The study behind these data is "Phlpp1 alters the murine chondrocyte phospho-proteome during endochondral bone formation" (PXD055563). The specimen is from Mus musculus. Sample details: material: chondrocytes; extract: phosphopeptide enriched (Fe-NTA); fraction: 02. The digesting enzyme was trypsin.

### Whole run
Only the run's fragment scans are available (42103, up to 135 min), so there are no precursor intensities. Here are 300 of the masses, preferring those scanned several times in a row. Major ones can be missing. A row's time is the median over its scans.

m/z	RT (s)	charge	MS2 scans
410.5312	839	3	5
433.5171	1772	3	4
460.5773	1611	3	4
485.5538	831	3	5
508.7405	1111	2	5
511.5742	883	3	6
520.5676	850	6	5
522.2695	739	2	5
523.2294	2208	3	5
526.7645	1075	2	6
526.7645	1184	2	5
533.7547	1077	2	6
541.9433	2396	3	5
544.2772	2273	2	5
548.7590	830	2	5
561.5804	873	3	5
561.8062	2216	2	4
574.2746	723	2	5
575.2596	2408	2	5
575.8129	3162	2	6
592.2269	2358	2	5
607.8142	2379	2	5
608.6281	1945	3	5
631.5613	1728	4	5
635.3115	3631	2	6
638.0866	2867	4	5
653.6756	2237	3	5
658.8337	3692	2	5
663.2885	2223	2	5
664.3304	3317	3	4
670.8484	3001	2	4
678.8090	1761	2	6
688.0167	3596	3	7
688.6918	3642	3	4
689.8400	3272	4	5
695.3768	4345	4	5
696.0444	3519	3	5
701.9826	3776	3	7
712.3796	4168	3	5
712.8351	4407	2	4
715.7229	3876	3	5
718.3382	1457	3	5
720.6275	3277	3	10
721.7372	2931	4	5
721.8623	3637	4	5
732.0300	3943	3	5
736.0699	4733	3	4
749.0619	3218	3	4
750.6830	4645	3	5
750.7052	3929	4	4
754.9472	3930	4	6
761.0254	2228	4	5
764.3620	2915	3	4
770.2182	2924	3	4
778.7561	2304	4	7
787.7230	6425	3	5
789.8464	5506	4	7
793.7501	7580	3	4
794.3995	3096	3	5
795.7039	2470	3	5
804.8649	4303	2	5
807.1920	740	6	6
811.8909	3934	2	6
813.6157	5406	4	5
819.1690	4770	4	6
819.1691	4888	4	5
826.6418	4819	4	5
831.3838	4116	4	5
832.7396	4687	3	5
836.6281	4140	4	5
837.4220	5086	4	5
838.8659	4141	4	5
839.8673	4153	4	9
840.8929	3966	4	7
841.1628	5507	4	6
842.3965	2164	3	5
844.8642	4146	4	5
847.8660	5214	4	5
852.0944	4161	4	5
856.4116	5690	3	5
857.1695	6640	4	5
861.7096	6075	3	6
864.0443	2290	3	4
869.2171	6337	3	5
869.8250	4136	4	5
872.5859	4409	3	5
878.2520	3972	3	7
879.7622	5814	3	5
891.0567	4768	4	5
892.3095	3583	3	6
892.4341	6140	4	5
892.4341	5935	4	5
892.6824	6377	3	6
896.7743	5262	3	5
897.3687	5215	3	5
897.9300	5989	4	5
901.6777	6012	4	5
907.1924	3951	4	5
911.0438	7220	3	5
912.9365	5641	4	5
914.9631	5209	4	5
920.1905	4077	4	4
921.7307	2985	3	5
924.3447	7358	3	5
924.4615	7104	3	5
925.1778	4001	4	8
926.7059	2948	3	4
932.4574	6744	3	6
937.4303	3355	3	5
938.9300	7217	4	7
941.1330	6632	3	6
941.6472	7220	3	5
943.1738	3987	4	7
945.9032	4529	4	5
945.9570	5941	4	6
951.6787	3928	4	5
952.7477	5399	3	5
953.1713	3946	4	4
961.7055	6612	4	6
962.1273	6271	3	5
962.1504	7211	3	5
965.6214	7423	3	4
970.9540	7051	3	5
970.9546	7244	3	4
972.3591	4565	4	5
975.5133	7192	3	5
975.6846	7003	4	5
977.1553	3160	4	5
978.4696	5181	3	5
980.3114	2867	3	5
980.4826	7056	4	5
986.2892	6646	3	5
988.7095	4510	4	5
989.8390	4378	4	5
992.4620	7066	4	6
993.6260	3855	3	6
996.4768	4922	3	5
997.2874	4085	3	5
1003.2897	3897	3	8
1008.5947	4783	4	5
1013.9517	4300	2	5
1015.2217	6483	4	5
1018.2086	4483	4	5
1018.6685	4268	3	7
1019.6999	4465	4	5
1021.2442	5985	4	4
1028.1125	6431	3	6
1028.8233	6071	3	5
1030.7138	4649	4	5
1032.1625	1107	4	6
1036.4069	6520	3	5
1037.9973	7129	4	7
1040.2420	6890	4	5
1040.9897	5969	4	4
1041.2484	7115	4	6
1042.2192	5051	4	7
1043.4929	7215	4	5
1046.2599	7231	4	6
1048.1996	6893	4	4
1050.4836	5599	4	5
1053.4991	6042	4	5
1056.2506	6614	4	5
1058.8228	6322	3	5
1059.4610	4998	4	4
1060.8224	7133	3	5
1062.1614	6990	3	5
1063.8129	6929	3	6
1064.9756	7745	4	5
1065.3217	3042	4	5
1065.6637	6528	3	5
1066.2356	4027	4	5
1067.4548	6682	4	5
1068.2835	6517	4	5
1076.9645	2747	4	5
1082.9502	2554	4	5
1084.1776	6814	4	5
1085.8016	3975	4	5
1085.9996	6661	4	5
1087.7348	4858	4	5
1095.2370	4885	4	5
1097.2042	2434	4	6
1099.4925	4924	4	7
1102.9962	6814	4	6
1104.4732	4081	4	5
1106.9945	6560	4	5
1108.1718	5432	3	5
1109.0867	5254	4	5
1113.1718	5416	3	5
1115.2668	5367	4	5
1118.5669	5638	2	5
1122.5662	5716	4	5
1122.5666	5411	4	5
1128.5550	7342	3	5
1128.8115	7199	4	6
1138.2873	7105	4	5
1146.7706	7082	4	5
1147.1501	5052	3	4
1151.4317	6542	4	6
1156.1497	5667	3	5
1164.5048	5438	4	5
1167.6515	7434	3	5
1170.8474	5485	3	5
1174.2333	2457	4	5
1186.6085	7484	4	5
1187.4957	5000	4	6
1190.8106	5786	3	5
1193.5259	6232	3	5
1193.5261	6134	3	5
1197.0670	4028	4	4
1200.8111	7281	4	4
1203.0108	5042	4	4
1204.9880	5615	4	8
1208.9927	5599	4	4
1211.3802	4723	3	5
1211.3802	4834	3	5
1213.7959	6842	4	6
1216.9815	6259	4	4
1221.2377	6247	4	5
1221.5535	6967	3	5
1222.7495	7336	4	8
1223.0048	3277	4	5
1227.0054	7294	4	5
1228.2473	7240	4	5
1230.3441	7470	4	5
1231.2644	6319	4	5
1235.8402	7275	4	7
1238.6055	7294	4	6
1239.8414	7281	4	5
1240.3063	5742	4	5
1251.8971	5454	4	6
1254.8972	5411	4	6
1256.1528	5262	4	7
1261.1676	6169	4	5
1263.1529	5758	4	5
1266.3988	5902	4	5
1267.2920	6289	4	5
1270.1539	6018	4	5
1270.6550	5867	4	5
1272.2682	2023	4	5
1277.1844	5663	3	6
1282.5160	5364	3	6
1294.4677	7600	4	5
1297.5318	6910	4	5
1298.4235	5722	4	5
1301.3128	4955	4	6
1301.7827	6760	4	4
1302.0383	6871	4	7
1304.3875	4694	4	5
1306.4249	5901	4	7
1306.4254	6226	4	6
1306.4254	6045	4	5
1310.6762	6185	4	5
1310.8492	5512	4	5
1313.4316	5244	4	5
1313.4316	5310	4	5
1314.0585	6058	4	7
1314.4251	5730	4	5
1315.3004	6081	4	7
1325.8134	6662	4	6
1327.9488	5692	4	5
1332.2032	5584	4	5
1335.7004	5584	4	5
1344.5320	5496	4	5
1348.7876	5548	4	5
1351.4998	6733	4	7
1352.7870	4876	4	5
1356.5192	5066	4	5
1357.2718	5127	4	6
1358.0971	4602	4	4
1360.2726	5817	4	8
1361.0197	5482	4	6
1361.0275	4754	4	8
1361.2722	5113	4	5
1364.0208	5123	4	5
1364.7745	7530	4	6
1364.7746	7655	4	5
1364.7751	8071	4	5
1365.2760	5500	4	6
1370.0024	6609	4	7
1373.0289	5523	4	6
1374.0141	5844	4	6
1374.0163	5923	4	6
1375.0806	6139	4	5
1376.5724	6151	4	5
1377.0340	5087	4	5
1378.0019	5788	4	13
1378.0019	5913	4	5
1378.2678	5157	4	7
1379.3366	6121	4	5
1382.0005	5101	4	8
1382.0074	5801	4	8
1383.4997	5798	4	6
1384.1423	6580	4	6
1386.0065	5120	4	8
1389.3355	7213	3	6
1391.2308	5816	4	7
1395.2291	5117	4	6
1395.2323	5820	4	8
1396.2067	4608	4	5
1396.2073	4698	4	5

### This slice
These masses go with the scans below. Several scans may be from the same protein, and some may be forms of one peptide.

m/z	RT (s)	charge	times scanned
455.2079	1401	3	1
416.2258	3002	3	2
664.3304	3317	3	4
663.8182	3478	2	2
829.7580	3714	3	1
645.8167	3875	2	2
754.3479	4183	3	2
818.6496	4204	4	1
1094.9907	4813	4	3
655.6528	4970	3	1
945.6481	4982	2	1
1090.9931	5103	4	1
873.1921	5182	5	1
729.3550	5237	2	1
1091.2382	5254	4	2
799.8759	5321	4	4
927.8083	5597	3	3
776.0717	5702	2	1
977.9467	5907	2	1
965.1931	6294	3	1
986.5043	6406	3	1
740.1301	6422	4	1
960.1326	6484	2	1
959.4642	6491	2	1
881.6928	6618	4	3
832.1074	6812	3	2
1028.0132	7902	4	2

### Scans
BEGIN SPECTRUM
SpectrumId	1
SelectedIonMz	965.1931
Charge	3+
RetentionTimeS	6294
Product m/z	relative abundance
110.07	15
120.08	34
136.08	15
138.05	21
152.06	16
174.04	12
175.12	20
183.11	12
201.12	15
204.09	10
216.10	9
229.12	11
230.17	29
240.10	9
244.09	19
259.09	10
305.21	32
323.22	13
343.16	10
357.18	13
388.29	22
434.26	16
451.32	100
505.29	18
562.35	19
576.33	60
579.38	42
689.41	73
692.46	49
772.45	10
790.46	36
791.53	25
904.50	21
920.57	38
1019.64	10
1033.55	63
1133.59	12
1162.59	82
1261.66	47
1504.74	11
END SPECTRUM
Best candidate: (+304.21)-EAALTNEEVGADLEQVEVLQK(+304.21), secure
Protein: Spectrin alpha chain, non-erythrocytic 1 (Sptan1, P16546)
Peaks accounted for: {"EV-CO internal": 201.12, "TN internal": 216.10, "EV internal": 229.12, "NE internal": 244.09, "EE internal": 259.09, "whole tag": 305.21, "VGAD internal": 343.16, "EQV internal": 357.18, "b1": 434.26, "y1": 451.32, "b2": 505.29, "y2-NH3": 562.35, "b3": 576.33, "y2": 579.38, "b4": 689.41, "y3": 692.46, "b5-H2O": 772.45, "b5": 790.46, "y4": 791.53, "b6": 904.50, "y5": 920.57, "y6": 1019.64, "b7": 1033.55, "b8": 1162.59, "b9": 1261.66, "b12": 1504.74}

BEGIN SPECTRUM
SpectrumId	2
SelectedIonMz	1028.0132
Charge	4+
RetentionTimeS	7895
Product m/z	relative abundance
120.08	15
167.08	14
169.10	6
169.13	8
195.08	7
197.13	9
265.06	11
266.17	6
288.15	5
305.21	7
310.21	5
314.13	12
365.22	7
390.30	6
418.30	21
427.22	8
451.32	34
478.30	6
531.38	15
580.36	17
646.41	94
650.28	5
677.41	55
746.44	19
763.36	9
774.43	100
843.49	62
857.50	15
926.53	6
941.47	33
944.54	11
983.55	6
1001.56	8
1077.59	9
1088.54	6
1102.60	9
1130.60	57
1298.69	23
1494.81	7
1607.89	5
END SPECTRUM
Best candidate: (+304.21)-ILDPNSGEPAPVLSS(+79.97)PTPTDLSTFLSFPS(+79.97)PEK(+304.21), uncertain; else (+304.21)-ILDPNSGEPAPVLSSPT(+79.97)PTDLSTFLSFPS(+79.97)PEK(+304.21), outside chance; else (+304.21)-ILDPNSGEPAPVLSSPTPTDLS(+79.97)TFLSFPS(+79.97)PEK(+304.21), outside chance; else (+304.21)-ILDPNSGEPAPVLS(+79.97)SPTPTDLSTFLSFPS(+79.97)PEK(+304.21), outside chance
Positional isomers that this scan does not fully resolve.
Protein: Ran GTPase-activating protein 1 (Rangap1, P46061)
Peaks accounted for (top candidate): {"immonium F": 120.08, "PA internal": 169.10, "PV-CO internal": 169.13, "PV internal": 197.13, "S(+79.97)P internal": 265.06, "whole tag": 305.21, "PVL internal": 310.21, "PTD internal": 314.13, "PAPV internal": 365.22, "a1": 390.30, "b1": 418.30, "PTDL internal": 427.22, "y1": 451.32, "PAPVL internal": 478.30, "b2": 531.38, "y2": 580.36, "b3": 646.41, "y3": 677.41, "y4-H3PO4": 746.44, "y5-H3PO4": 843.49, "b5": 857.50, "b6-H2O": 926.53, "y5": 941.47, "b6": 944.54, "b7-H2O": 983.55, "b7": 1001.56, "y7-H3PO4": 1077.59, "y6": 1088.54, "a8": 1102.60, "b8": 1130.60, "b10": 1298.69, "b12": 1494.81, "b13": 1607.89}

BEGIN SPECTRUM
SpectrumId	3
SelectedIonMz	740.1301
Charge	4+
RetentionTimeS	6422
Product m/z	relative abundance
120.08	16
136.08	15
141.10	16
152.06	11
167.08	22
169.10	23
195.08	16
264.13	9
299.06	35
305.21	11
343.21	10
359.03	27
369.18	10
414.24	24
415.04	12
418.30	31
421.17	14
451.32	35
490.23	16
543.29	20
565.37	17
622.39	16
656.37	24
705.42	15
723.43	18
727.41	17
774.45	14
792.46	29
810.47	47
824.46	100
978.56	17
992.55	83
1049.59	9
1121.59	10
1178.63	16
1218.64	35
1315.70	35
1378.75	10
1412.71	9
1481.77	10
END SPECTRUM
Best candidate: (+304.21)-LFGTSPAAEVTPS(+79.97)PPEPAPALEAPAR, secure
Protein: Rab-like protein 6 (Rabl6, Q5U3K5)
Peaks accounted for: {"immonium F": 120.08, "PA-CO internal": 141.10, "PA internal": 169.10, "whole tag": 305.21, "y3": 343.21, "PAAE internal": 369.18, "y4": 414.24, "b1": 418.30, "y5": 543.29, "b2": 565.37, "b3": 622.39, "y6": 656.37, "b4-H2O": 705.42, "b4": 723.43, "y7": 727.41, "b5-H2O": 792.46, "b5": 810.47, "y8": 824.46, "b7": 978.56, "y10": 992.55, "b8": 1049.59, "y11": 1121.59, "b9": 1178.63, "y12": 1218.64, "y13": 1315.70, "b11": 1378.75, "y15-H3PO4": 1481.77}

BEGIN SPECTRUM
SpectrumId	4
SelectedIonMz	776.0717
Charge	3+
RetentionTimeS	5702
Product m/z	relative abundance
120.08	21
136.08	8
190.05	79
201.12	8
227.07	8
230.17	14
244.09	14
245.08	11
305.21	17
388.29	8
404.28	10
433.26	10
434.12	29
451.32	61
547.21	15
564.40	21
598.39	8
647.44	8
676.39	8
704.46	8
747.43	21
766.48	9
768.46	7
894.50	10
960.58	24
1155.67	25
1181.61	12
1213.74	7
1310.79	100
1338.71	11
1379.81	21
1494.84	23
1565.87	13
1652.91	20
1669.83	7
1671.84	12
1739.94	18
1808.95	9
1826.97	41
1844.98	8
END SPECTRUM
Best candidate: (+304.21)-VTNGAFTGEIS(+79.97)PGM(+15.99)IK(+304.21), secure
Protein: Triosephosphate isomerase (Tpi1, P17751)
Peaks accounted for: {"immonium F": 120.08, "whole tag": 305.21, "b1": 404.28, "y5 2+": 433.26, "y1": 451.32, "y2": 564.40, "y3-CH4SO": 647.44, "b4": 676.39, "y4-CH4SO": 704.46, "b5": 747.43, "y4": 768.46, "b6": 894.50, "b9": 1181.61}

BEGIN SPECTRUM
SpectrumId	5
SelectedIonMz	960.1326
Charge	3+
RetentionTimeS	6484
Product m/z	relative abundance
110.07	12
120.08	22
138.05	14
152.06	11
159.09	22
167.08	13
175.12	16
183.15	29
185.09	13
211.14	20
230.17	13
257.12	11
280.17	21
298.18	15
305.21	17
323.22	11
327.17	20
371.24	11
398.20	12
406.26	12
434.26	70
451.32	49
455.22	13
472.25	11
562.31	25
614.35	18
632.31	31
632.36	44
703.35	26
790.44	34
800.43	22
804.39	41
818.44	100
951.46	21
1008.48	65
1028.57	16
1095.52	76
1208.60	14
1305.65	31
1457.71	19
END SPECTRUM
Best candidate: (+304.21)-EPTWPISSTTS(+79.97)PLSGFTAGGSAGAGR isolated at M+2, uncertain; else (+304.21)-EPTWPIS(+79.97)STTSPLSGFTAGGSAGAGR isolated at M+2, outside chance; else (+304.21)-EPTWPISS(+79.97)TTSPLSGFTAGGSAGAGR isolated at M+2, outside chance; else (+304.21)-EPTWPISST(+79.97)TSPLSGFTAGGSAGAGR isolated at M+2, outside chance
Positional isomers that this scan does not fully resolve.
Protein: Zinc finger protein 524 (Znf524, Q9D0B1)
Peaks accounted for (top candidate): {"immonium F": 120.08, "immonium W": 159.09, "y1": 175.12, "PI-CO internal": 183.15, "PI internal": 211.14, "AGAG internal": 257.12, "PIS-H2O internal": 280.17, "PIS internal": 298.18, "whole tag": 305.21, "a1": 406.26, "b1": 434.26, "b3-H2O": 614.35, "y8": 632.31, "b3": 632.36, "y9": 703.35, "a4": 790.44, "b4-H2O": 800.43, "y10": 804.39, "b4": 818.44, "y11": 951.46, "y12": 1008.48, "b6": 1028.57, "y13": 1095.52, "y14": 1208.60, "y15": 1305.65}

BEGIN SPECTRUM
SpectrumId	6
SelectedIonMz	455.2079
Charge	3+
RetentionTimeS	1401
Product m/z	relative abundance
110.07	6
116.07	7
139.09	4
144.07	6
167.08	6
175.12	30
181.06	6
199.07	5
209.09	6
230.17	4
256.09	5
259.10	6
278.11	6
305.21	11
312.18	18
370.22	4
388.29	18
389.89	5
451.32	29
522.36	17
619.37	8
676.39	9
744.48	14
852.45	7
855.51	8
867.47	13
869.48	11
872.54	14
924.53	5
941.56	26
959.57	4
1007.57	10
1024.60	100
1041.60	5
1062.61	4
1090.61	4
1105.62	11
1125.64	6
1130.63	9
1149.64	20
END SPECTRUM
Best candidate: (+42.01)-TT(+79.97)S(+79.97)QK(+304.21)HR, favoured; else (+42.01)-T(+79.97)TS(+79.97)QK(+304.21)HR, outside chance; else (+42.01)-T(+79.97)T(+79.97)SQK(+304.21)HR, outside chance
Positional isomers that this scan does not fully resolve.
Protein: Barrier-to-autointegration factor (Banf1, O54962)
Peaks accounted for (top candidate): {"immonium H": 110.07, "a1": 116.07, "b1": 144.07, "y1": 175.12, "whole tag": 305.21, "y2": 312.18, "y3": 744.48, "y4-NH3": 855.51, "y4": 872.54, "y5-H3PO4": 941.56}

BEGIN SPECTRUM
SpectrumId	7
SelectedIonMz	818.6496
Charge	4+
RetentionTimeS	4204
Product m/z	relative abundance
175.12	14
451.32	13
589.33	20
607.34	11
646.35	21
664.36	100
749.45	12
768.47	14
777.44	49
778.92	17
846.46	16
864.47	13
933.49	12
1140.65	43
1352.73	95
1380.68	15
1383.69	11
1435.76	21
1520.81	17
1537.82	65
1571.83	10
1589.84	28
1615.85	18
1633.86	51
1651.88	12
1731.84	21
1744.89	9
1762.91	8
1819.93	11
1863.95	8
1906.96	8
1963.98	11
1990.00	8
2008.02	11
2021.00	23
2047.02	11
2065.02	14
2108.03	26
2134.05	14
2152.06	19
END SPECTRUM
Best candidate: (+304.21)-TNSGISSASGGSTEPTT(+79.97)PDSERPAQALLR, probable; else (+304.21)-TNSGISSASGGSTEPT(+79.97)TPDSERPAQALLR, outside chance
Positional isomers that this scan does not fully resolve.
Protein: Ral GTPase-activating protein subunit beta (Ralgapb, Q8BQZ4)
Peaks accounted for (top candidate): {"y1": 175.12, "b3-H2O": 589.33, "b3": 607.34, "b4-H2O": 646.35, "b4": 664.36, "a5": 749.45, "y7": 768.47, "b5": 777.44, "b6-H2O": 846.46, "b6": 864.47, "b7-H2O": 933.49, "y10": 1140.65, "y12": 1352.73, "y13-H3PO4": 1435.76, "y15-H3PO4": 1633.86, "y15": 1731.84, "y16-H3PO4": 1762.91, "y17-H3PO4": 1863.95, "y19-H3PO4": 2008.02, "y20-H3PO4": 2065.02, "y21-H3PO4": 2152.06}

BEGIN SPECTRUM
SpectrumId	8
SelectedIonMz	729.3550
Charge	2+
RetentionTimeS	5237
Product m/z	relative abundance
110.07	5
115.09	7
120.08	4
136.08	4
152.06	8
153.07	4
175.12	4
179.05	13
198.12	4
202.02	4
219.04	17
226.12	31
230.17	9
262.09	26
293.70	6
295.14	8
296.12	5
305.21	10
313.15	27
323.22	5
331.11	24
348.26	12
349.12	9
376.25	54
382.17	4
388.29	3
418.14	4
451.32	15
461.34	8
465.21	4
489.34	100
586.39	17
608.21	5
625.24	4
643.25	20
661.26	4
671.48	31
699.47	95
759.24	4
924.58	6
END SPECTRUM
Best candidate: (+304.21)-ALPLPQSST(+79.97)C(+57.02), uncertain; else (+304.21)-ALPLPQSS(+79.97)TC(+57.02), outside chance; else (+304.21)-ALPLPQS(+79.97)STC(+57.02), outside chance
Positional isomers that this scan does not fully resolve.
Protein: Insulin-like growth factor 1 receptor (Igf1r, Q60751)
Peaks accounted for (top candidate): {"y1": 179.05, "PQ-CO internal": 198.12, "PQ internal": 226.12, "y2-H3PO4": 262.09, "PQS-H2O internal": 295.14, "whole tag": 305.21, "PQS internal": 313.15, "a1": 348.26, "y3-H3PO4": 349.12, "b1": 376.25, "a2": 461.34, "b2": 489.34, "b3": 586.39, "y6-H3PO4": 661.26, "a4": 671.48, "b4": 699.47, "y6": 759.24, "b6": 924.58}

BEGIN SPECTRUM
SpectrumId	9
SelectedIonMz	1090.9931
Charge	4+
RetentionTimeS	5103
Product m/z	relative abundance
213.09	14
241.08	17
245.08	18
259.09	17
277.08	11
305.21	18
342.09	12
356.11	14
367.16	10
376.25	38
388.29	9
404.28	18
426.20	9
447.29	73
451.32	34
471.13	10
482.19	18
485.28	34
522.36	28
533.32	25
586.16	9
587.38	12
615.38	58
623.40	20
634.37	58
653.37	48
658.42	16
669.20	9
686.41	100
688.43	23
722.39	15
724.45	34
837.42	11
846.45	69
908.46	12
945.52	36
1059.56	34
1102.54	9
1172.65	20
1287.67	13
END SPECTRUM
Best candidate: (+304.21)-VETPDVNLDQEEEIQMETDEGQGGVNGHADS(+79.97)PAPVNR, probable
Protein: DNA replication licensing factor MCM6 (Mcm6, P97311)
Peaks accounted for: {"whole tag": 305.21, "b1": 404.28, "PDVN internal": 426.20, "y4": 485.28, "b2": 533.32, "b3": 634.37, "y6": 653.37, "y7-H3PO4": 722.39, "y8-H3PO4": 837.42, "b5": 846.45, "y9-H3PO4": 908.46, "b6": 945.52, "b7": 1059.56, "y11-H3PO4": 1102.54, "b8": 1172.65, "b9": 1287.67}

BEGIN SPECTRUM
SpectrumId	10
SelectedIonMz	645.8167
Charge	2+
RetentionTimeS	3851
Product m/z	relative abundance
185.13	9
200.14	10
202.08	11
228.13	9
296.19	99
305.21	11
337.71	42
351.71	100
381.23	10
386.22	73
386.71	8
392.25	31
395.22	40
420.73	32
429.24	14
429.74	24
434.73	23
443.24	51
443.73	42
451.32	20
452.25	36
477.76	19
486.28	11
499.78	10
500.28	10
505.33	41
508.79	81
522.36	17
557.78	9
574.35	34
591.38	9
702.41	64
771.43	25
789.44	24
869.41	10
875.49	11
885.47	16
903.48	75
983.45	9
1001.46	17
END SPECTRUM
Best candidate: (+304.21)-SLS(+79.97)QSNLAS, secure
Protein: Adenylate cyclase type 2 (Adcy2, Q80TL1)
Peaks accounted for: {"whole tag": 305.21, "b1": 392.25, "b2": 505.33, "b3-H3PO4": 574.35, "b4-H3PO4": 702.41, "b5-H3PO4": 789.44, "b5-H2O": 869.41, "b6-H3PO4": 903.48, "b6-H2O": 983.45, "b6": 1001.46}

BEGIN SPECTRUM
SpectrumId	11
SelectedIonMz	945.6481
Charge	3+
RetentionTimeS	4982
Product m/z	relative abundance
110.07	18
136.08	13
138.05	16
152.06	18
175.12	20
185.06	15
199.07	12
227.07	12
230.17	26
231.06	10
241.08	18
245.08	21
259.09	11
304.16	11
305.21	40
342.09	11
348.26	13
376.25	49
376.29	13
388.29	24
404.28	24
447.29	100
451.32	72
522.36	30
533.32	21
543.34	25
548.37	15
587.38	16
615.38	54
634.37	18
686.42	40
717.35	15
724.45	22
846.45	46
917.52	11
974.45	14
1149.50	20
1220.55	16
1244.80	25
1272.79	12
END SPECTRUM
Best candidate: no reliable match

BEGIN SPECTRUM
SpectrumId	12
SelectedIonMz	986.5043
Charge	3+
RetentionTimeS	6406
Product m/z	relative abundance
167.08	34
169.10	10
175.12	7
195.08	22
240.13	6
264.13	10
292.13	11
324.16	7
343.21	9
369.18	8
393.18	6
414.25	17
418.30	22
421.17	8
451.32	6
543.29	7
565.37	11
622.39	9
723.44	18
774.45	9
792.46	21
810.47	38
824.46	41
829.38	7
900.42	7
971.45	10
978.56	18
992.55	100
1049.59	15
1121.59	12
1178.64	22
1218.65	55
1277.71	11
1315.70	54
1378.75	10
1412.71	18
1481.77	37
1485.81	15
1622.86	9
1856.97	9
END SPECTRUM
The same neutral mass as scan 3, at another charge and at about the same time. Shared peaks include that scan's y3, y4, y5, y8, y10, y11, y12 and y13.
Best candidate: (+304.21)-LFGTSPAAEVTPS(+79.97)PPEPAPALEAPAR, secure
Protein: Rab-like protein 6 (Rabl6, Q5U3K5)
Peaks accounted for: {"PA internal": 169.10, "y1": 175.12, "PAA internal": 240.13, "PPE internal": 324.16, "y3": 343.21, "PAAE internal": 369.18, "FGTS internal": 393.18, "y4": 414.25, "b1": 418.30, "y5": 543.29, "b2": 565.37, "b3": 622.39, "b4": 723.44, "b5-H2O": 792.46, "b5": 810.47, "y8": 824.46, "b7": 978.56, "y10": 992.55, "b8": 1049.59, "y11": 1121.59, "b9": 1178.64, "y12": 1218.65, "b10": 1277.71, "y13": 1315.70, "b11": 1378.75, "y15-H3PO4": 1481.77}

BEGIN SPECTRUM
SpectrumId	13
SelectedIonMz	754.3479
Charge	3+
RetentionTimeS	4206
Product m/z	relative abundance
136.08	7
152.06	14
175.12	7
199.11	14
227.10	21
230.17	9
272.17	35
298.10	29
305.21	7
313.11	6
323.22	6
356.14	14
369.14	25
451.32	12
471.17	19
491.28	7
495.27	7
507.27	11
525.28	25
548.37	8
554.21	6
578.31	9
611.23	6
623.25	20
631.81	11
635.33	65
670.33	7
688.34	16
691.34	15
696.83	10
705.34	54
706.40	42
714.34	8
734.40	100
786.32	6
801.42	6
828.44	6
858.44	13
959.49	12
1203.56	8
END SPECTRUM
Best candidate: (+304.21)-GESGVPEEDTGLYPSS(+79.97)PR, favoured; else (+304.21)-GESGVPEEDTGLYPS(+79.97)SPR, outside chance
Positional isomers that this scan does not fully resolve.
Protein: LysM and putative peptidoglycan-binding domain-containing protein 1 (Lysmd1, Q9D0E3)
Peaks accounted for (top candidate): {"immonium Y": 136.08, "y1": 175.12, "PE-CO internal": 199.11, "PE internal": 227.10, "y2": 272.17, "whole tag": 305.21, "PEE internal": 356.14, "PEED internal": 471.17, "b2": 491.28, "y5-H3PO4": 525.28, "b3": 578.31, "y5": 623.25, "b4": 635.33, "y6-H3PO4": 688.34, "a5": 706.40, "b5": 734.40, "y6": 786.32, "y7-H3PO4": 801.42, "y8-H3PO4": 858.44, "y9-H3PO4": 959.49, "y11-H3PO4": 1203.56}

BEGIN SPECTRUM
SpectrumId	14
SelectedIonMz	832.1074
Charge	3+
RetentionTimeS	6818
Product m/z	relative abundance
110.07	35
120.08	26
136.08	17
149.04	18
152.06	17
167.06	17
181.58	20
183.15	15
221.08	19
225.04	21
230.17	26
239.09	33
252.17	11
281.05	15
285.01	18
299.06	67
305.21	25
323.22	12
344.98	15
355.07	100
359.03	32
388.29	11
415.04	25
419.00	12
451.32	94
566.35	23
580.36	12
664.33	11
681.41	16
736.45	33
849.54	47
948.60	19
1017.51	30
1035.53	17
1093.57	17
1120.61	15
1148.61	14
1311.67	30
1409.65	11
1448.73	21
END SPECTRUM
Best candidate: (+304.21)-SLS(+79.97)TSGESLYHVLGLDK(+304.21), outside chance; else (+304.21)-S(+79.97)LSTSGESLYHVLGLDK(+304.21), outside chance; else (+304.21)-SLSTS(+79.97)GESLYHVLGLDK(+304.21), outside chance; else (+304.21)-SLST(+79.97)SGESLYHVLGLDK(+304.21), outside chance
Positional isomers that this scan does not fully resolve.
Protein: DnaJ homolog subfamily C member 5 (Dnajc5, P60904)
Peaks accounted for (top candidate): {"immonium H": 110.07, "immonium Y": 136.08, "whole tag": 305.21, "y1": 451.32, "y2": 566.35, "y9 2+": 681.41, "y4": 736.45, "y5": 849.54, "y6": 948.60, "b8-H3PO4": 1035.53, "b9-H3PO4": 1148.61, "b10-H3PO4": 1311.67, "b10": 1409.65, "b11-H3PO4": 1448.73}

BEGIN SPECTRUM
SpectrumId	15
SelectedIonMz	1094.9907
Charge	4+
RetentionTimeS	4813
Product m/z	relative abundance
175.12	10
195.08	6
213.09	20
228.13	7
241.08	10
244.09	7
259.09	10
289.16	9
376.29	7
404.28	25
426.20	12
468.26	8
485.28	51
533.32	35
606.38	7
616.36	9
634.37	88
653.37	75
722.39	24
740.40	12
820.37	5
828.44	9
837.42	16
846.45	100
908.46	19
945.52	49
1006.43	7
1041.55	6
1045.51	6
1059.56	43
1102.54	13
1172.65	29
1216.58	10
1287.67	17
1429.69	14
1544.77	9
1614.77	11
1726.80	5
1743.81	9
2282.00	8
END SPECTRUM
Relative to scan 9, the neutral mass is about 15.99 Da heavier. The peaks in common include that scan's b3, b5, b6, b7, b8, b9, y4 and y6.
Best candidate: (+304.21)-VETPDVNLDQEEEIQM(+15.99)ETDEGQGGVNGHADS(+79.97)PAPVNR, secure
Protein: DNA replication licensing factor MCM6 (Mcm6, P97311)
Peaks accounted for: {"y1": 175.12, "PD internal": 213.09, "NL internal": 228.13, "EE-H2O internal": 241.08, "DQ internal": 244.09, "EE internal": 259.09, "y2": 289.16, "a1": 376.29, "b1": 404.28, "PDVN internal": 426.20, "y4-NH3": 468.26, "y4": 485.28, "b2": 533.32, "a3": 606.38, "b3-H2O": 616.36, "b3": 634.37, "y6": 653.37, "y7-H3PO4": 722.39, "y7": 820.37, "b5-H2O": 828.44, "y8-H3PO4": 837.42, "b5": 846.45, "y9-H3PO4": 908.46, "b6": 945.52, "y9": 1006.43, "b7-H2O": 1041.55, "y10-H3PO4": 1045.51, "b7": 1059.56, "y11-H3PO4": 1102.54, "b8": 1172.65, "y12-H3PO4": 1216.58, "b9": 1287.67, "y15-H3PO4": 1429.69, "b11": 1544.77, "y17-H3PO4": 1614.77, "y18-H3PO4": 1743.81}

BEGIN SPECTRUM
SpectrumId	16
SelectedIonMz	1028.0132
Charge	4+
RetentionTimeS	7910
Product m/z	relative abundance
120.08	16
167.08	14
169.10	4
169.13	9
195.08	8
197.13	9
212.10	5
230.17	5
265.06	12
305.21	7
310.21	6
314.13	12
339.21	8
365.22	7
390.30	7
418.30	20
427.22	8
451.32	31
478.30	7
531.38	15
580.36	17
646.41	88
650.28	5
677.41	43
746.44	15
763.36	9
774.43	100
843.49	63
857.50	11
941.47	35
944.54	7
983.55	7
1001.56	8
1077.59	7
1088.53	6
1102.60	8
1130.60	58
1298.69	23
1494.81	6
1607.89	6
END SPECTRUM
Best candidate: (+304.21)-ILDPNSGEPAPVLSS(+79.97)PTPTDLSTFLSFPS(+79.97)PEK(+304.21), uncertain; else (+304.21)-ILDPNSGEPAPVLSSPT(+79.97)PTDLSTFLSFPS(+79.97)PEK(+304.21), outside chance; else (+304.21)-ILDPNSGEPAPVLSSPTPTDLS(+79.97)TFLSFPS(+79.97)PEK(+304.21), outside chance; else (+304.21)-ILDPNSGEPAPVLS(+79.97)SPTPTDLSTFLSFPS(+79.97)PEK(+304.21), outside chance
Positional isomers that this scan does not fully resolve.
Protein: Ran GTPase-activating protein 1 (Rangap1, P46061)
Peaks accounted for (top candidate): {"immonium F": 120.08, "PA internal": 169.10, "PV-CO internal": 169.13, "PV internal": 197.13, "PN internal": 212.10, "S(+79.97)P internal": 265.06, "whole tag": 305.21, "PVL internal": 310.21, "PTD internal": 314.13, "y3 2+": 339.21, "PAPV internal": 365.22, "a1": 390.30, "b1": 418.30, "PTDL internal": 427.22, "y1": 451.32, "PAPVL internal": 478.30, "b2": 531.38, "y2": 580.36, "b3": 646.41, "y3": 677.41, "y4-H3PO4": 746.44, "y5-H3PO4": 843.49, "b5": 857.50, "y5": 941.47, "b6": 944.54, "b7-H2O": 983.55, "b7": 1001.56, "y7-H3PO4": 1077.59, "y6": 1088.53, "a8": 1102.60, "b8": 1130.60, "b10": 1298.69, "b12": 1494.81, "b13": 1607.89}

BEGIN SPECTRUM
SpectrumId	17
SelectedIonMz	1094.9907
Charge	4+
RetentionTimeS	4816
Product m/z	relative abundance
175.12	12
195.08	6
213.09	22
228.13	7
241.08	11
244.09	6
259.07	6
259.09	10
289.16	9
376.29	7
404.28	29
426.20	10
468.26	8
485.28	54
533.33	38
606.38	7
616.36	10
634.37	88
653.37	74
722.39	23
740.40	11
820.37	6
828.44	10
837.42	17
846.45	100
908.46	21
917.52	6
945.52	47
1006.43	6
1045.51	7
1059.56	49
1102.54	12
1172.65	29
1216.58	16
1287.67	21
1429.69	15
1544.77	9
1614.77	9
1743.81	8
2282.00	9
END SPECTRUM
The same precursor as scan 15 and at about the same time. Shared peaks include that scan's b9, b11, y1, y2, y4, y6, y7 and y9.
Best candidate: (+304.21)-VETPDVNLDQEEEIQM(+15.99)ETDEGQGGVNGHADS(+79.97)PAPVNR, secure
Protein: DNA replication licensing factor MCM6 (Mcm6, P97311)
Peaks accounted for: {"y1": 175.12, "PD internal": 213.09, "NL internal": 228.13, "EE-H2O internal": 241.08, "DQ internal": 244.09, "EE internal": 259.09, "y2": 289.16, "a1": 376.29, "b1": 404.28, "PDVN internal": 426.20, "y4-NH3": 468.26, "y4": 485.28, "b2": 533.33, "a3": 606.38, "b3-H2O": 616.36, "b3": 634.37, "y6": 653.37, "y7-H3PO4": 722.39, "y7": 820.37, "b5-H2O": 828.44, "y8-H3PO4": 837.42, "b5": 846.45, "y9-H3PO4": 908.46, "a6": 917.52, "b6": 945.52, "y9": 1006.43, "y10-H3PO4": 1045.51, "b7": 1059.56, "y11-H3PO4": 1102.54, "b8": 1172.65, "y12-H3PO4": 1216.58, "b9": 1287.67, "y15-H3PO4": 1429.69, "b11": 1544.77, "y17-H3PO4": 1614.77, "y18-H3PO4": 1743.81}

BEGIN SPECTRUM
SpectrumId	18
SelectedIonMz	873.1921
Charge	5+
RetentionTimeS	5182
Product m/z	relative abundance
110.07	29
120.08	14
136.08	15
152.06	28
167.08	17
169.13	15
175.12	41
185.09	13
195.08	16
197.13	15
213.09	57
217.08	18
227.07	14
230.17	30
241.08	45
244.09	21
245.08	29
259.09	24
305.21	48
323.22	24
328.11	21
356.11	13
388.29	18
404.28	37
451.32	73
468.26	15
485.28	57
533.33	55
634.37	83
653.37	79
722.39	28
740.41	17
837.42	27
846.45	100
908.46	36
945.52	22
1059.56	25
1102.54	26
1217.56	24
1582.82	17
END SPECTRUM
Best candidate: (+304.21)-VETPDVNLDQEEEIQMETDEGQGGVNGHADS(+79.97)PAPVNR isolated at M+1, favoured; else (+304.21)-VETPDVNLDQEEEIQMET(+79.97)DEGQGGVN(+0.98)GHADSPAPVNR, outside chance
Protein: DNA replication licensing factor MCM6 (Mcm6, P97311), if the peptide is right
Peaks accounted for (top candidate): {"immonium H": 110.07, "PV-CO internal": 169.13, "y1": 175.12, "PD-CO internal": 185.09, "PV internal": 197.13, "PD internal": 213.09, "TD internal": 217.08, "DE-H2O internal": 227.07, "EE-H2O internal": 241.08, "DQ internal": 244.09, "DE internal": 245.08, "EE internal": 259.09, "whole tag": 305.21, "b1": 404.28, "y4-NH3": 468.26, "y4": 485.28, "b2": 533.33, "b3": 634.37, "y6": 653.37, "y7-H3PO4": 722.39, "y8-H3PO4": 837.42, "b5": 846.45, "y9-H3PO4": 908.46, "b6": 945.52, "b7": 1059.56, "y11-H3PO4": 1102.54}

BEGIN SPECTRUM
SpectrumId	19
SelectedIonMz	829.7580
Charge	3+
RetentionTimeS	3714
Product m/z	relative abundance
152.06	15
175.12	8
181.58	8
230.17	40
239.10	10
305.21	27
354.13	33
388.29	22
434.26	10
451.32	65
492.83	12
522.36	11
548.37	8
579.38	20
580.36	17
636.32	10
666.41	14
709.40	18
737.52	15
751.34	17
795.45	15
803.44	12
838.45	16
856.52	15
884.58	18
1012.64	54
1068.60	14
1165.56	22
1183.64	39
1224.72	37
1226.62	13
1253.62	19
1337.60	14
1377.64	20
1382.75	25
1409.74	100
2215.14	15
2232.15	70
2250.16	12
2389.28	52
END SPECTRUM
Best candidate: (+304.21)-K(+304.21)FQPDGES(+79.97)DESGAK(+304.21), secure
Protein: Pumilio homolog 3 (Pum3, Q8BKS9)
Peaks accounted for: {"whole tag": 305.21, "y1": 451.32, "y2": 522.36, "y3": 579.38, "y4": 666.41, "b1": 737.52, "y5": 795.45, "b2": 884.58, "b3": 1012.64, "y9-H3PO4": 1165.56, "b5": 1224.72, "y11-H3PO4": 1377.64}

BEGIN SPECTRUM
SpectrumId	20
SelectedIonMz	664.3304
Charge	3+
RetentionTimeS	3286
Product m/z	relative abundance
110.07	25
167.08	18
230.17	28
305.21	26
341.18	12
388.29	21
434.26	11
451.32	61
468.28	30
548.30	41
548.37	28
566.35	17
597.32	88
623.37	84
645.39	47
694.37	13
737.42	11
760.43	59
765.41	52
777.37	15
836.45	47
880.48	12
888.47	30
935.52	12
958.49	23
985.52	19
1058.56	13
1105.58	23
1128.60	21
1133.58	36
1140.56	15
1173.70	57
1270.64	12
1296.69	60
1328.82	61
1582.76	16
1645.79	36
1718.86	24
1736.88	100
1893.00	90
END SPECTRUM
Best candidate: (+304.21)-YEPAAVS(+79.97)EHGDK(+304.21), secure
Protein: Sodium/potassium-transporting ATPase subunit alpha-1 (Atp1a1, Q8VDN2)
Peaks accounted for: {"immonium H": 110.07, "whole tag": 305.21, "y1": 451.32, "b1": 468.28, "y2": 566.35, "b2": 597.32, "y3": 623.37, "b3": 694.37, "a4": 737.42, "y4": 760.43, "b4": 765.41, "b5": 836.45, "b6": 935.52, "y6-H3PO4": 958.49, "y8-H3PO4": 1128.60, "b8-H3PO4": 1133.58, "b9-H3PO4": 1270.64, "y10-H3PO4": 1296.69}

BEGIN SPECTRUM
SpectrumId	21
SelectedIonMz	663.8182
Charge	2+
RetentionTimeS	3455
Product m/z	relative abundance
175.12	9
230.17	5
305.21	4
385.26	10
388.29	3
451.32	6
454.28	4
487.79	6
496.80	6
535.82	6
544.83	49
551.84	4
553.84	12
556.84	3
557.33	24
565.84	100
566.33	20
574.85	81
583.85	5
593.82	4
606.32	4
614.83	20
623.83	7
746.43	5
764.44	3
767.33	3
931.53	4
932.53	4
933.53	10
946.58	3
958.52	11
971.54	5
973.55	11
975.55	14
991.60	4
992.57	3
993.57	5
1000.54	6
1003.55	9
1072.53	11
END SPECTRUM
Best candidate: (+304.21)-FS(+79.97)RS(+79.97)PIR, probable
Protein: Protein SON (Son, Q9QX47)
Peaks accounted for: {"y1": 175.12, "whole tag": 305.21, "y3": 385.26, "y4-H3PO4": 454.28, "precursor-H3PO4 2+": 614.83}

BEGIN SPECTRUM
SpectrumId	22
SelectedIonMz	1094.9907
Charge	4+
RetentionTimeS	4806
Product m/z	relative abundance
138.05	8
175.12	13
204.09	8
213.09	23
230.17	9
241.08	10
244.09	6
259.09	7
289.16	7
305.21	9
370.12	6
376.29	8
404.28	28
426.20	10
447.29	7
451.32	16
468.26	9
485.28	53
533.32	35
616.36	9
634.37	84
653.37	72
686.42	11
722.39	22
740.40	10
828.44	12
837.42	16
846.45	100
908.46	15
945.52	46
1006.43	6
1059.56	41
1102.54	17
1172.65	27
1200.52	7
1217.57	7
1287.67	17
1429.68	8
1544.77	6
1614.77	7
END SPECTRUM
Same precursor as scan 15 and at about the same time. Recurring here: scan 15's b8, b9, b11, y1, y2, y4, y6 and y9.
Best candidate: (+304.21)-VETPDVNLDQEEEIQM(+15.99)ETDEGQGGVNGHADS(+79.97)PAPVNR, secure
Protein: DNA replication licensing factor MCM6 (Mcm6, P97311)
Peaks accounted for: {"y1": 175.12, "PD internal": 213.09, "EE-H2O internal": 241.08, "DQ internal": 244.09, "EE internal": 259.09, "y2": 289.16, "whole tag": 305.21, "a1": 376.29, "b1": 404.28, "PDVN internal": 426.20, "y4-NH3": 468.26, "y4": 485.28, "b2": 533.32, "b3-H2O": 616.36, "b3": 634.37, "y6": 653.37, "y7-H3PO4": 722.39, "b5-H2O": 828.44, "y8-H3PO4": 837.42, "b5": 846.45, "y9-H3PO4": 908.46, "b6": 945.52, "y9": 1006.43, "b7": 1059.56, "y11-H3PO4": 1102.54, "b8": 1172.65, "y11": 1200.52, "b9": 1287.67, "y15-H3PO4": 1429.68, "b11": 1544.77, "y17-H3PO4": 1614.77}

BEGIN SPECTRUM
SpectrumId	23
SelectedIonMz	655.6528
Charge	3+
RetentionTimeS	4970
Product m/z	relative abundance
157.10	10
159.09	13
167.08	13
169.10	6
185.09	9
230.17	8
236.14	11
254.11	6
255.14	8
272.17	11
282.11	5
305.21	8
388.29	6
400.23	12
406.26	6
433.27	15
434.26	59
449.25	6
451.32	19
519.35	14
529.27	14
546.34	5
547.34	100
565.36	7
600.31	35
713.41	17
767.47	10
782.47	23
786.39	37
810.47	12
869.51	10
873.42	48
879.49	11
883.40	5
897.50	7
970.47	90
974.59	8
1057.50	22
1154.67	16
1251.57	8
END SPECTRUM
Best candidate: (+304.21)-ELPS(+79.97)PSPSWAEQPR, probable
Protein: Killer cell lectin-like receptor subfamily G member 2 (Klrg2, Q3UM83)
Peaks accounted for: {"PS-CO internal": 157.10, "immonium W": 159.09, "PS-H2O internal": 167.08, "PS internal": 185.09, "y2-NH3": 255.14, "y2": 272.17, "whole tag": 305.21, "y3": 400.23, "a1": 406.26, "b1": 434.26, "a2": 519.35, "y4": 529.27, "b2": 547.34, "y5": 600.31, "b4-H3PO4": 713.41, "y6": 786.39, "b5-H3PO4": 810.47, "y7": 873.42, "b6-H3PO4": 897.50, "y8": 970.47, "y9": 1057.50}

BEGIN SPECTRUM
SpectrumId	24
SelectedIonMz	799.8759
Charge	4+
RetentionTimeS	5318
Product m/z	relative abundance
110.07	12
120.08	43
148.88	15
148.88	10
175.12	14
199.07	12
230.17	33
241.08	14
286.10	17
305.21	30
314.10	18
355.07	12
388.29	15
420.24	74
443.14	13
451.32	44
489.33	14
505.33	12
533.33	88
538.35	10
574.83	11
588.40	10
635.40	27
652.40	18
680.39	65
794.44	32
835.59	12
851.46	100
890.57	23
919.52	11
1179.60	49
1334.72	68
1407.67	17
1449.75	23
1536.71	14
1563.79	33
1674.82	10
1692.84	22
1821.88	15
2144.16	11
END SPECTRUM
Best candidate: (+304.21)-DLFNGLDS(+79.97)EEENDGEEEVRPSK(+304.21), secure
Protein: LysM and putative peptidoglycan-binding domain-containing protein 1 (Lysmd1, Q9D0E3)
Peaks accounted for: {"immonium F": 120.08, "whole tag": 305.21, "b1": 420.24, "y1": 451.32, "a2": 505.33, "b2": 533.33, "y2": 538.35, "y7 2+": 574.83, "y3": 635.40, "a3": 652.40, "b3": 680.39, "b4": 794.44, "b5": 851.46, "y5": 890.57, "y9": 1334.72, "y10": 1449.75, "y11": 1563.79, "y12-H2O": 1674.82, "y12": 1692.84, "y13": 1821.88}

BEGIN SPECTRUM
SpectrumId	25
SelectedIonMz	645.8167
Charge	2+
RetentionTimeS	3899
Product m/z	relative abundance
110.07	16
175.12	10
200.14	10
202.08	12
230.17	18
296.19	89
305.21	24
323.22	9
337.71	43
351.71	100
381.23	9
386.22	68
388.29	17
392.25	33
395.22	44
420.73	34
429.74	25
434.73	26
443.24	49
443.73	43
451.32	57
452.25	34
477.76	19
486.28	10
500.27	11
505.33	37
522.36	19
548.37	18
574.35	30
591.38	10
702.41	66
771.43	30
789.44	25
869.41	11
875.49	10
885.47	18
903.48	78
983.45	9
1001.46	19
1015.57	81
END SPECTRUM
The same precursor as scan 10. Shared peaks include scan 10's b1, b2 and b6.
Best candidate: (+304.21)-SLS(+79.97)QSNLAS, secure
Protein: Adenylate cyclase type 2 (Adcy2, Q80TL1)
Peaks accounted for: {"whole tag": 305.21, "b1": 392.25, "b2": 505.33, "b3-H3PO4": 574.35, "b4-H3PO4": 702.41, "b5-H3PO4": 789.44, "b5-H2O": 869.41, "b6-H3PO4": 903.48, "b6-H2O": 983.45, "b6": 1001.46}

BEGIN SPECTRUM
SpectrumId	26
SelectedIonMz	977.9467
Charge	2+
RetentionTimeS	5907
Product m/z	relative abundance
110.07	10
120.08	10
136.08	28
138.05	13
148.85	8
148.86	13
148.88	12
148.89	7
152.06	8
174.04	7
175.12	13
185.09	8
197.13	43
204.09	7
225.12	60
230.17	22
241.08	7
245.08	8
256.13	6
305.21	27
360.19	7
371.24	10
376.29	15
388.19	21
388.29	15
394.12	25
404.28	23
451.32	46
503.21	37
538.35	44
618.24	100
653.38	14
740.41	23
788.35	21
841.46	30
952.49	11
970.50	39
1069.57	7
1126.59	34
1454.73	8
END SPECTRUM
Best candidate: (+42.01)-S(+79.97)LYDDLGVETSDSK(+304.21), secure
Protein: Splicing factor 45 (Rbm17, Q8JZX4)
Peaks accounted for: {"immonium Y": 136.08, "b2-H3PO4": 225.12, "whole tag": 305.21, "b3-H3PO4": 388.19, "YDD internal": 394.12, "y1": 451.32, "b4-H3PO4": 503.21, "y2": 538.35, "b5-H3PO4": 618.24, "y3": 653.38, "y4": 740.41, "b7-H3PO4": 788.35, "y5": 841.46, "y6-H2O": 952.49, "y6": 970.50, "y7": 1069.57, "y8": 1126.59}

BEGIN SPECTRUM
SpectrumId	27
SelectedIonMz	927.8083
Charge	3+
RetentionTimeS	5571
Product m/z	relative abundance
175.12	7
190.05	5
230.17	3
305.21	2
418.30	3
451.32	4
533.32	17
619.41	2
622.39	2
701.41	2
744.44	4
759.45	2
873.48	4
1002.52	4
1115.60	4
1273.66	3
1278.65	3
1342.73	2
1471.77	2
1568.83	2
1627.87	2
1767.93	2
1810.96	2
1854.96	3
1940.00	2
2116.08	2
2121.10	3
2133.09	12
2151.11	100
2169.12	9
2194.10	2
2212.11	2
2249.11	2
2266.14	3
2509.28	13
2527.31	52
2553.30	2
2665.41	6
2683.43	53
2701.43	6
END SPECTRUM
Best candidate: (+304.21)-LDPAQS(+79.97)ASRENLLEEQGSIALR, uncertain; else (+304.21)-LDPAQSAS(+79.97)RENLLEEQGSIALR, uncertain
Positional isomers that this scan does not fully resolve.
Protein: Spectrin alpha chain, non-erythrocytic 1 (Sptan1, P16546)
Peaks accounted for (top candidate): {"y1": 175.12, "whole tag": 305.21, "b1": 418.30, "b2": 533.32, "b4": 701.41, "y7": 744.44, "y8": 873.48, "y9": 1002.52, "y10": 1115.60, "y12": 1342.73, "y13": 1471.77, "b12-H3PO4": 1568.83, "y14": 1627.87, "y16-H2O": 1767.93, "b14-H3PO4": 1810.96, "y17-H3PO4": 1854.96, "b15-H3PO4": 1940.00, "y20-H3PO4": 2151.11, "b18-H3PO4": 2212.11, "y21-H3PO4": 2266.14}

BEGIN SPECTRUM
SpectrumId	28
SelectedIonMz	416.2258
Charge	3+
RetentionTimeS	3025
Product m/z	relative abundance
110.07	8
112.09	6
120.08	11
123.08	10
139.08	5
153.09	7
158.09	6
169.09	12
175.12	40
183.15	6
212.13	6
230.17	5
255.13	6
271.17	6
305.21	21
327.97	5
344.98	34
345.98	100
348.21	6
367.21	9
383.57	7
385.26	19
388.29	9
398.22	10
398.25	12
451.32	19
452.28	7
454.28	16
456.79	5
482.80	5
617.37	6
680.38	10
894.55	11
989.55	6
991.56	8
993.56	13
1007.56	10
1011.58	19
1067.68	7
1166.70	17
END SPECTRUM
Best candidate: (+304.21)-FSRS(+79.97)PIR, secure
Protein: Protein SON (Son, Q9QX47)
Peaks accounted for: {"immonium R-NH3": 112.09, "immonium F": 120.08, "y1-NH3": 158.09, "y1": 175.12, "y2-NH3": 271.17, "whole tag": 305.21, "b3 2+": 348.21, "precursor-H3PO4 3+": 383.57, "y3": 385.26, "b1": 452.28, "y4-H3PO4": 454.28}

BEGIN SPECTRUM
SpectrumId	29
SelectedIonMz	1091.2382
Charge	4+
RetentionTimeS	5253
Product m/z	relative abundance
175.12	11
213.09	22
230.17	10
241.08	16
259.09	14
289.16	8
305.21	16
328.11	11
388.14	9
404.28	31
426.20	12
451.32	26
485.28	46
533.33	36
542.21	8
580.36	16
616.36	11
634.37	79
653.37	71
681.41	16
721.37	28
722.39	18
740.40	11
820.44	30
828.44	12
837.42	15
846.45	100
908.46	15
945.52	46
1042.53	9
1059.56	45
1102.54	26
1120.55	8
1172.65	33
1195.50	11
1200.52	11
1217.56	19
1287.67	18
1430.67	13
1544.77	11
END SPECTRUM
Best candidate: (+304.21)-VETPDVNLDQEEEIQMETDEGQGGVNGHADS(+79.97)PAPVNR isolated at M+1, uncertain; else (+304.21)-VETPDVNLDQEEEIQMET(+79.97)DEGQGGVN(+0.98)GHADSPAPVNR, outside chance; else (+304.21)-VETPDVNLDQEEEIQ(+0.98)MET(+79.97)DEGQGGVNGHADSPAPVNR, outside chance; else (+304.21)-VETPDVNLDQEEEIQMET(+79.97)DEGQ(+0.98)GGVNGHADSPAPVNR, outside chance
Protein: DNA replication licensing factor MCM6 (Mcm6, P97311)
Peaks accounted for (top candidate): {"y1": 175.12, "PD internal": 213.09, "EE-H2O internal": 241.08, "EE internal": 259.09, "y2": 289.16, "whole tag": 305.21, "EEE internal": 388.14, "b1": 404.28, "PDVN internal": 426.20, "y4": 485.28, "b2": 533.33, "b3-H2O": 616.36, "b3": 634.37, "y6": 653.37, "y7-H3PO4": 722.39, "b5-H2O": 828.44, "y8-H3PO4": 837.42, "b5": 846.45, "y9-H3PO4": 908.46, "b6": 945.52, "b7": 1059.56, "y11-H3PO4": 1102.54, "b8": 1172.65, "y11": 1200.52, "b9": 1287.67, "b11": 1544.77}

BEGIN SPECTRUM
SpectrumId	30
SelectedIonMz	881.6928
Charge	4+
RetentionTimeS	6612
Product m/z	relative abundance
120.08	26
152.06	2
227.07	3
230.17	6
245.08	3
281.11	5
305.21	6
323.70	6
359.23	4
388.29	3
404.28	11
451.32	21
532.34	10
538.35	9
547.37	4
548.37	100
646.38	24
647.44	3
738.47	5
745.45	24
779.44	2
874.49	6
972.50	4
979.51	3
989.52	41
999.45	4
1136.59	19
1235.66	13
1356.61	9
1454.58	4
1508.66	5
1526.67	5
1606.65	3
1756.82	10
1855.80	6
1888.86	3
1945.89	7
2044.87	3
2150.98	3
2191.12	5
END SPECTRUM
Best candidate: (+304.21)-VQNVEDFVPEDGLDRS(+79.97)FLEDTSVPK(+304.21), uncertain; else (+304.21)-VQNVEDFVPEDGLDRSFLEDTS(+79.97)VPK(+304.21), outside chance; else (+304.21)-VQNVEDFVPEDGLDRSFLEDT(+79.97)SVPK(+304.21), outside chance
Positional isomers that this scan does not fully resolve.
Protein: Rab-like protein 6 (Rabl6, Q5U3K5)
Peaks accounted for (top candidate): {"immonium F": 120.08, "ED-H2O internal": 227.07, "ED internal": 245.08, "whole tag": 305.21, "b1": 404.28, "y1": 451.32, "b2": 532.34, "y2": 548.37, "b3": 646.38, "y3": 647.44, "b4": 745.45, "b5": 874.49, "b6-NH3": 972.50, "b6": 989.52, "b7": 1136.59, "b8": 1235.66, "y17-H3PO4": 2191.12}

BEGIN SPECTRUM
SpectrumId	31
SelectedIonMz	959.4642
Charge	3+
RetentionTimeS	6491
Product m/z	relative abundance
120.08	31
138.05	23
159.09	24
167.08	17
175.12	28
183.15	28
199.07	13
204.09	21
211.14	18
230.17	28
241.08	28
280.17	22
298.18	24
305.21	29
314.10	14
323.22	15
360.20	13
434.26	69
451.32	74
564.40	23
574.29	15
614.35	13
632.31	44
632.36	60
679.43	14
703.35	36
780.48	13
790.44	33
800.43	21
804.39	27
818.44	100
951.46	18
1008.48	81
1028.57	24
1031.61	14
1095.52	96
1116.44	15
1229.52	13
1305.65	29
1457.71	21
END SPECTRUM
Best candidate: (+304.21)-EPTWPISSTTS(+79.97)PLSGFTAGGSAGAGR, uncertain; else (+304.21)-EPTWPIS(+79.97)STTSPLSGFTAGGSAGAGR, outside chance; else (+304.21)-EPTWPISS(+79.97)TTSPLSGFTAGGSAGAGR, outside chance; else (+304.21)-EPTWPISST(+79.97)TSPLSGFTAGGSAGAGR, outside chance
Positional isomers that this scan does not fully resolve.
Protein: Zinc finger protein 524 (Znf524, Q9D0B1)
Peaks accounted for (top candidate): {"immonium F": 120.08, "immonium W": 159.09, "y1": 175.12, "PI-CO internal": 183.15, "PI internal": 211.14, "PIS-H2O internal": 280.17, "PIS internal": 298.18, "whole tag": 305.21, "y4": 360.20, "b1": 434.26, "b3-H2O": 614.35, "y8": 632.31, "b3": 632.36, "y9": 703.35, "a4": 790.44, "b4-H2O": 800.43, "y10": 804.39, "b4": 818.44, "y11": 951.46, "y12": 1008.48, "b6": 1028.57, "y13": 1095.52, "y15": 1305.65}

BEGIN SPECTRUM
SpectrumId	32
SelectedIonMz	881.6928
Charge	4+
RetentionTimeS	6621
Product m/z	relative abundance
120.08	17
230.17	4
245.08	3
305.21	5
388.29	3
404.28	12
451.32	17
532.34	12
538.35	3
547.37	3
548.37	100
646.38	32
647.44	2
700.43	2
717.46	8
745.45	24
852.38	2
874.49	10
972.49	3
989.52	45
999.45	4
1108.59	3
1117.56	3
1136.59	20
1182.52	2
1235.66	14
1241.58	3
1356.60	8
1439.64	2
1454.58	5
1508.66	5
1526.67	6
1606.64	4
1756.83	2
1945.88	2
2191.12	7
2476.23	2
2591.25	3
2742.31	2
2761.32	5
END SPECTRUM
Best candidate: (+304.21)-VQNVEDFVPEDGLDRS(+79.97)FLEDTSVPK(+304.21), probable
Protein: Rab-like protein 6 (Rabl6, Q5U3K5)
Peaks accounted for: {"immonium F": 120.08, "ED internal": 245.08, "whole tag": 305.21, "b1": 404.28, "y1": 451.32, "b2": 532.34, "y2": 548.37, "b3": 646.38, "y3": 647.44, "a4": 717.46, "b4": 745.45, "b5": 874.49, "b6-NH3": 972.49, "b6": 989.52, "a7": 1108.59, "b17-H3PO4 2+": 1117.56, "b7": 1136.59, "b8": 1235.66, "y17-H3PO4": 2191.12, "b19-H3PO4": 2476.23, "b20-H3PO4": 2591.25}

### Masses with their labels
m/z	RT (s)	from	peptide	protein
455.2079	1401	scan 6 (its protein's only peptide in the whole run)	(+42.01)-TT(+79.97)S(+79.97)QK(+304.21)HR (site uncertain)	Banf1 (rests on one peptide)
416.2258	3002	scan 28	(+304.21)-FSRS(+79.97)PIR	Son
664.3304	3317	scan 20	(+304.21)-YEPAAVS(+79.97)EHGDK(+304.21)	Atp1a1
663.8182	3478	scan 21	(+304.21)-FS(+79.97)RS(+79.97)PIR	Son
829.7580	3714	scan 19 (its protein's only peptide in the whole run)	(+304.21)-K(+304.21)FQPDGES(+79.97)DESGAK(+304.21)	Pum3 (rests on one peptide)
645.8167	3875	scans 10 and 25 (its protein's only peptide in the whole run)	(+304.21)-SLS(+79.97)QSNLAS	Adcy2 (rests on one peptide)
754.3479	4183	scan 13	(+304.21)-GESGVPEEDTGLYPSS(+79.97)PR (site uncertain)	Lysmd1
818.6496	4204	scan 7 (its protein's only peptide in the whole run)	(+304.21)-TNSGISSASGGSTEPTT(+79.97)PDSERPAQALLR (site uncertain)	Ralgapb (rests on one peptide)
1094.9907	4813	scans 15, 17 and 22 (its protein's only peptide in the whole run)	(+304.21)-VETPDVNLDQEEEIQM(+15.99)ETDEGQGGVNGHADS(+79.97)PAPVNR	Mcm6 (rests on one peptide)
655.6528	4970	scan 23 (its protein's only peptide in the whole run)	(+304.21)-ELPS(+79.97)PSPSWAEQPR	Klrg2 (rests on one peptide)
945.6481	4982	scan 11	unassigned	-
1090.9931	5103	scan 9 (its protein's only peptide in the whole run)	(+304.21)-VETPDVNLDQEEEIQMETDEGQGGVNGHADS(+79.97)PAPVNR	Mcm6 (rests on one peptide)
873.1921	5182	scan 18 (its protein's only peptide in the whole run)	(+304.21)-VETPDVNLDQEEEIQMETDEGQGGVNGHADS(+79.97)PAPVNR isolated at M+1 (uncertain)	Mcm6, if the peptide is right (rests on one peptide)
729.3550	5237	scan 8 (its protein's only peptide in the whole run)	(+304.21)-ALPLPQSST(+79.97)C(+57.02) (site uncertain)	Igf1r (rests on one peptide)
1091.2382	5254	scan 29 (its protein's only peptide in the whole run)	(+304.21)-VETPDVNLDQEEEIQMETDEGQGGVNGHADS(+79.97)PAPVNR isolated at M+1 (modification uncertain)	Mcm6 (rests on one peptide)
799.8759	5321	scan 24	(+304.21)-DLFNGLDS(+79.97)EEENDGEEEVRPSK(+304.21)	Lysmd1
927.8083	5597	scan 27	(+304.21)-LDPAQS(+79.97)ASRENLLEEQGSIALR (site uncertain)	Sptan1
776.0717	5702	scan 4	(+304.21)-VTNGAFTGEIS(+79.97)PGM(+15.99)IK(+304.21)	Tpi1
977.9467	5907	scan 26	(+42.01)-S(+79.97)LYDDLGVETSDSK(+304.21)	Rbm17
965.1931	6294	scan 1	(+304.21)-EAALTNEEVGADLEQVEVLQK(+304.21)	Sptan1
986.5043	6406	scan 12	(+304.21)-LFGTSPAAEVTPS(+79.97)PPEPAPALEAPAR	Rabl6
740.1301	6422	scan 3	(+304.21)-LFGTSPAAEVTPS(+79.97)PPEPAPALEAPAR	Rabl6
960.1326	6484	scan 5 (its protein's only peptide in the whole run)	(+304.21)-EPTWPISSTTS(+79.97)PLSGFTAGGSAGAGR isolated at M+2 (site uncertain)	Znf524 (rests on one peptide)
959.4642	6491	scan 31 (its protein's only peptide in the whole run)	(+304.21)-EPTWPISSTTS(+79.97)PLSGFTAGGSAGAGR (site uncertain)	Znf524 (rests on one peptide)
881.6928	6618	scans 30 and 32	(+304.21)-VQNVEDFVPEDGLDRS(+79.97)FLEDTSVPK(+304.21)	Rabl6
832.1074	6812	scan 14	(+304.21)-SLS(+79.97)TSGESLYHVLGLDK(+304.21) (site uncertain)	Dnajc5
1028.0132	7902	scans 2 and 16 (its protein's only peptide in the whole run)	(+304.21)-ILDPNSGEPAPVLSS(+79.97)PTPTDLSTFLSFPS(+79.97)PEK(+304.21) (site uncertain)	Rangap1 (rests on one peptide)

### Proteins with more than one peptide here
- Scans 1 and 27: 2 peptides of Spectrin alpha chain, non-erythrocytic 1 (Sptan1, P16546). These scans cover residues 1024-1045 and 1111-1131 of its 2472 residues.
- Scans 3, 12, 30 and 32: 2 peptides of Rab-like protein 6 (Rabl6, Q5U3K5). These scans cover residues 373-423 of its 725 residues.
- Scans 13 and 24: 2 peptides of LysM and putative peptidoglycan-binding domain-containing protein 1 (Lysmd1, Q9D0E3). These scans cover residues 92-113 and 178-195 of its 226 residues.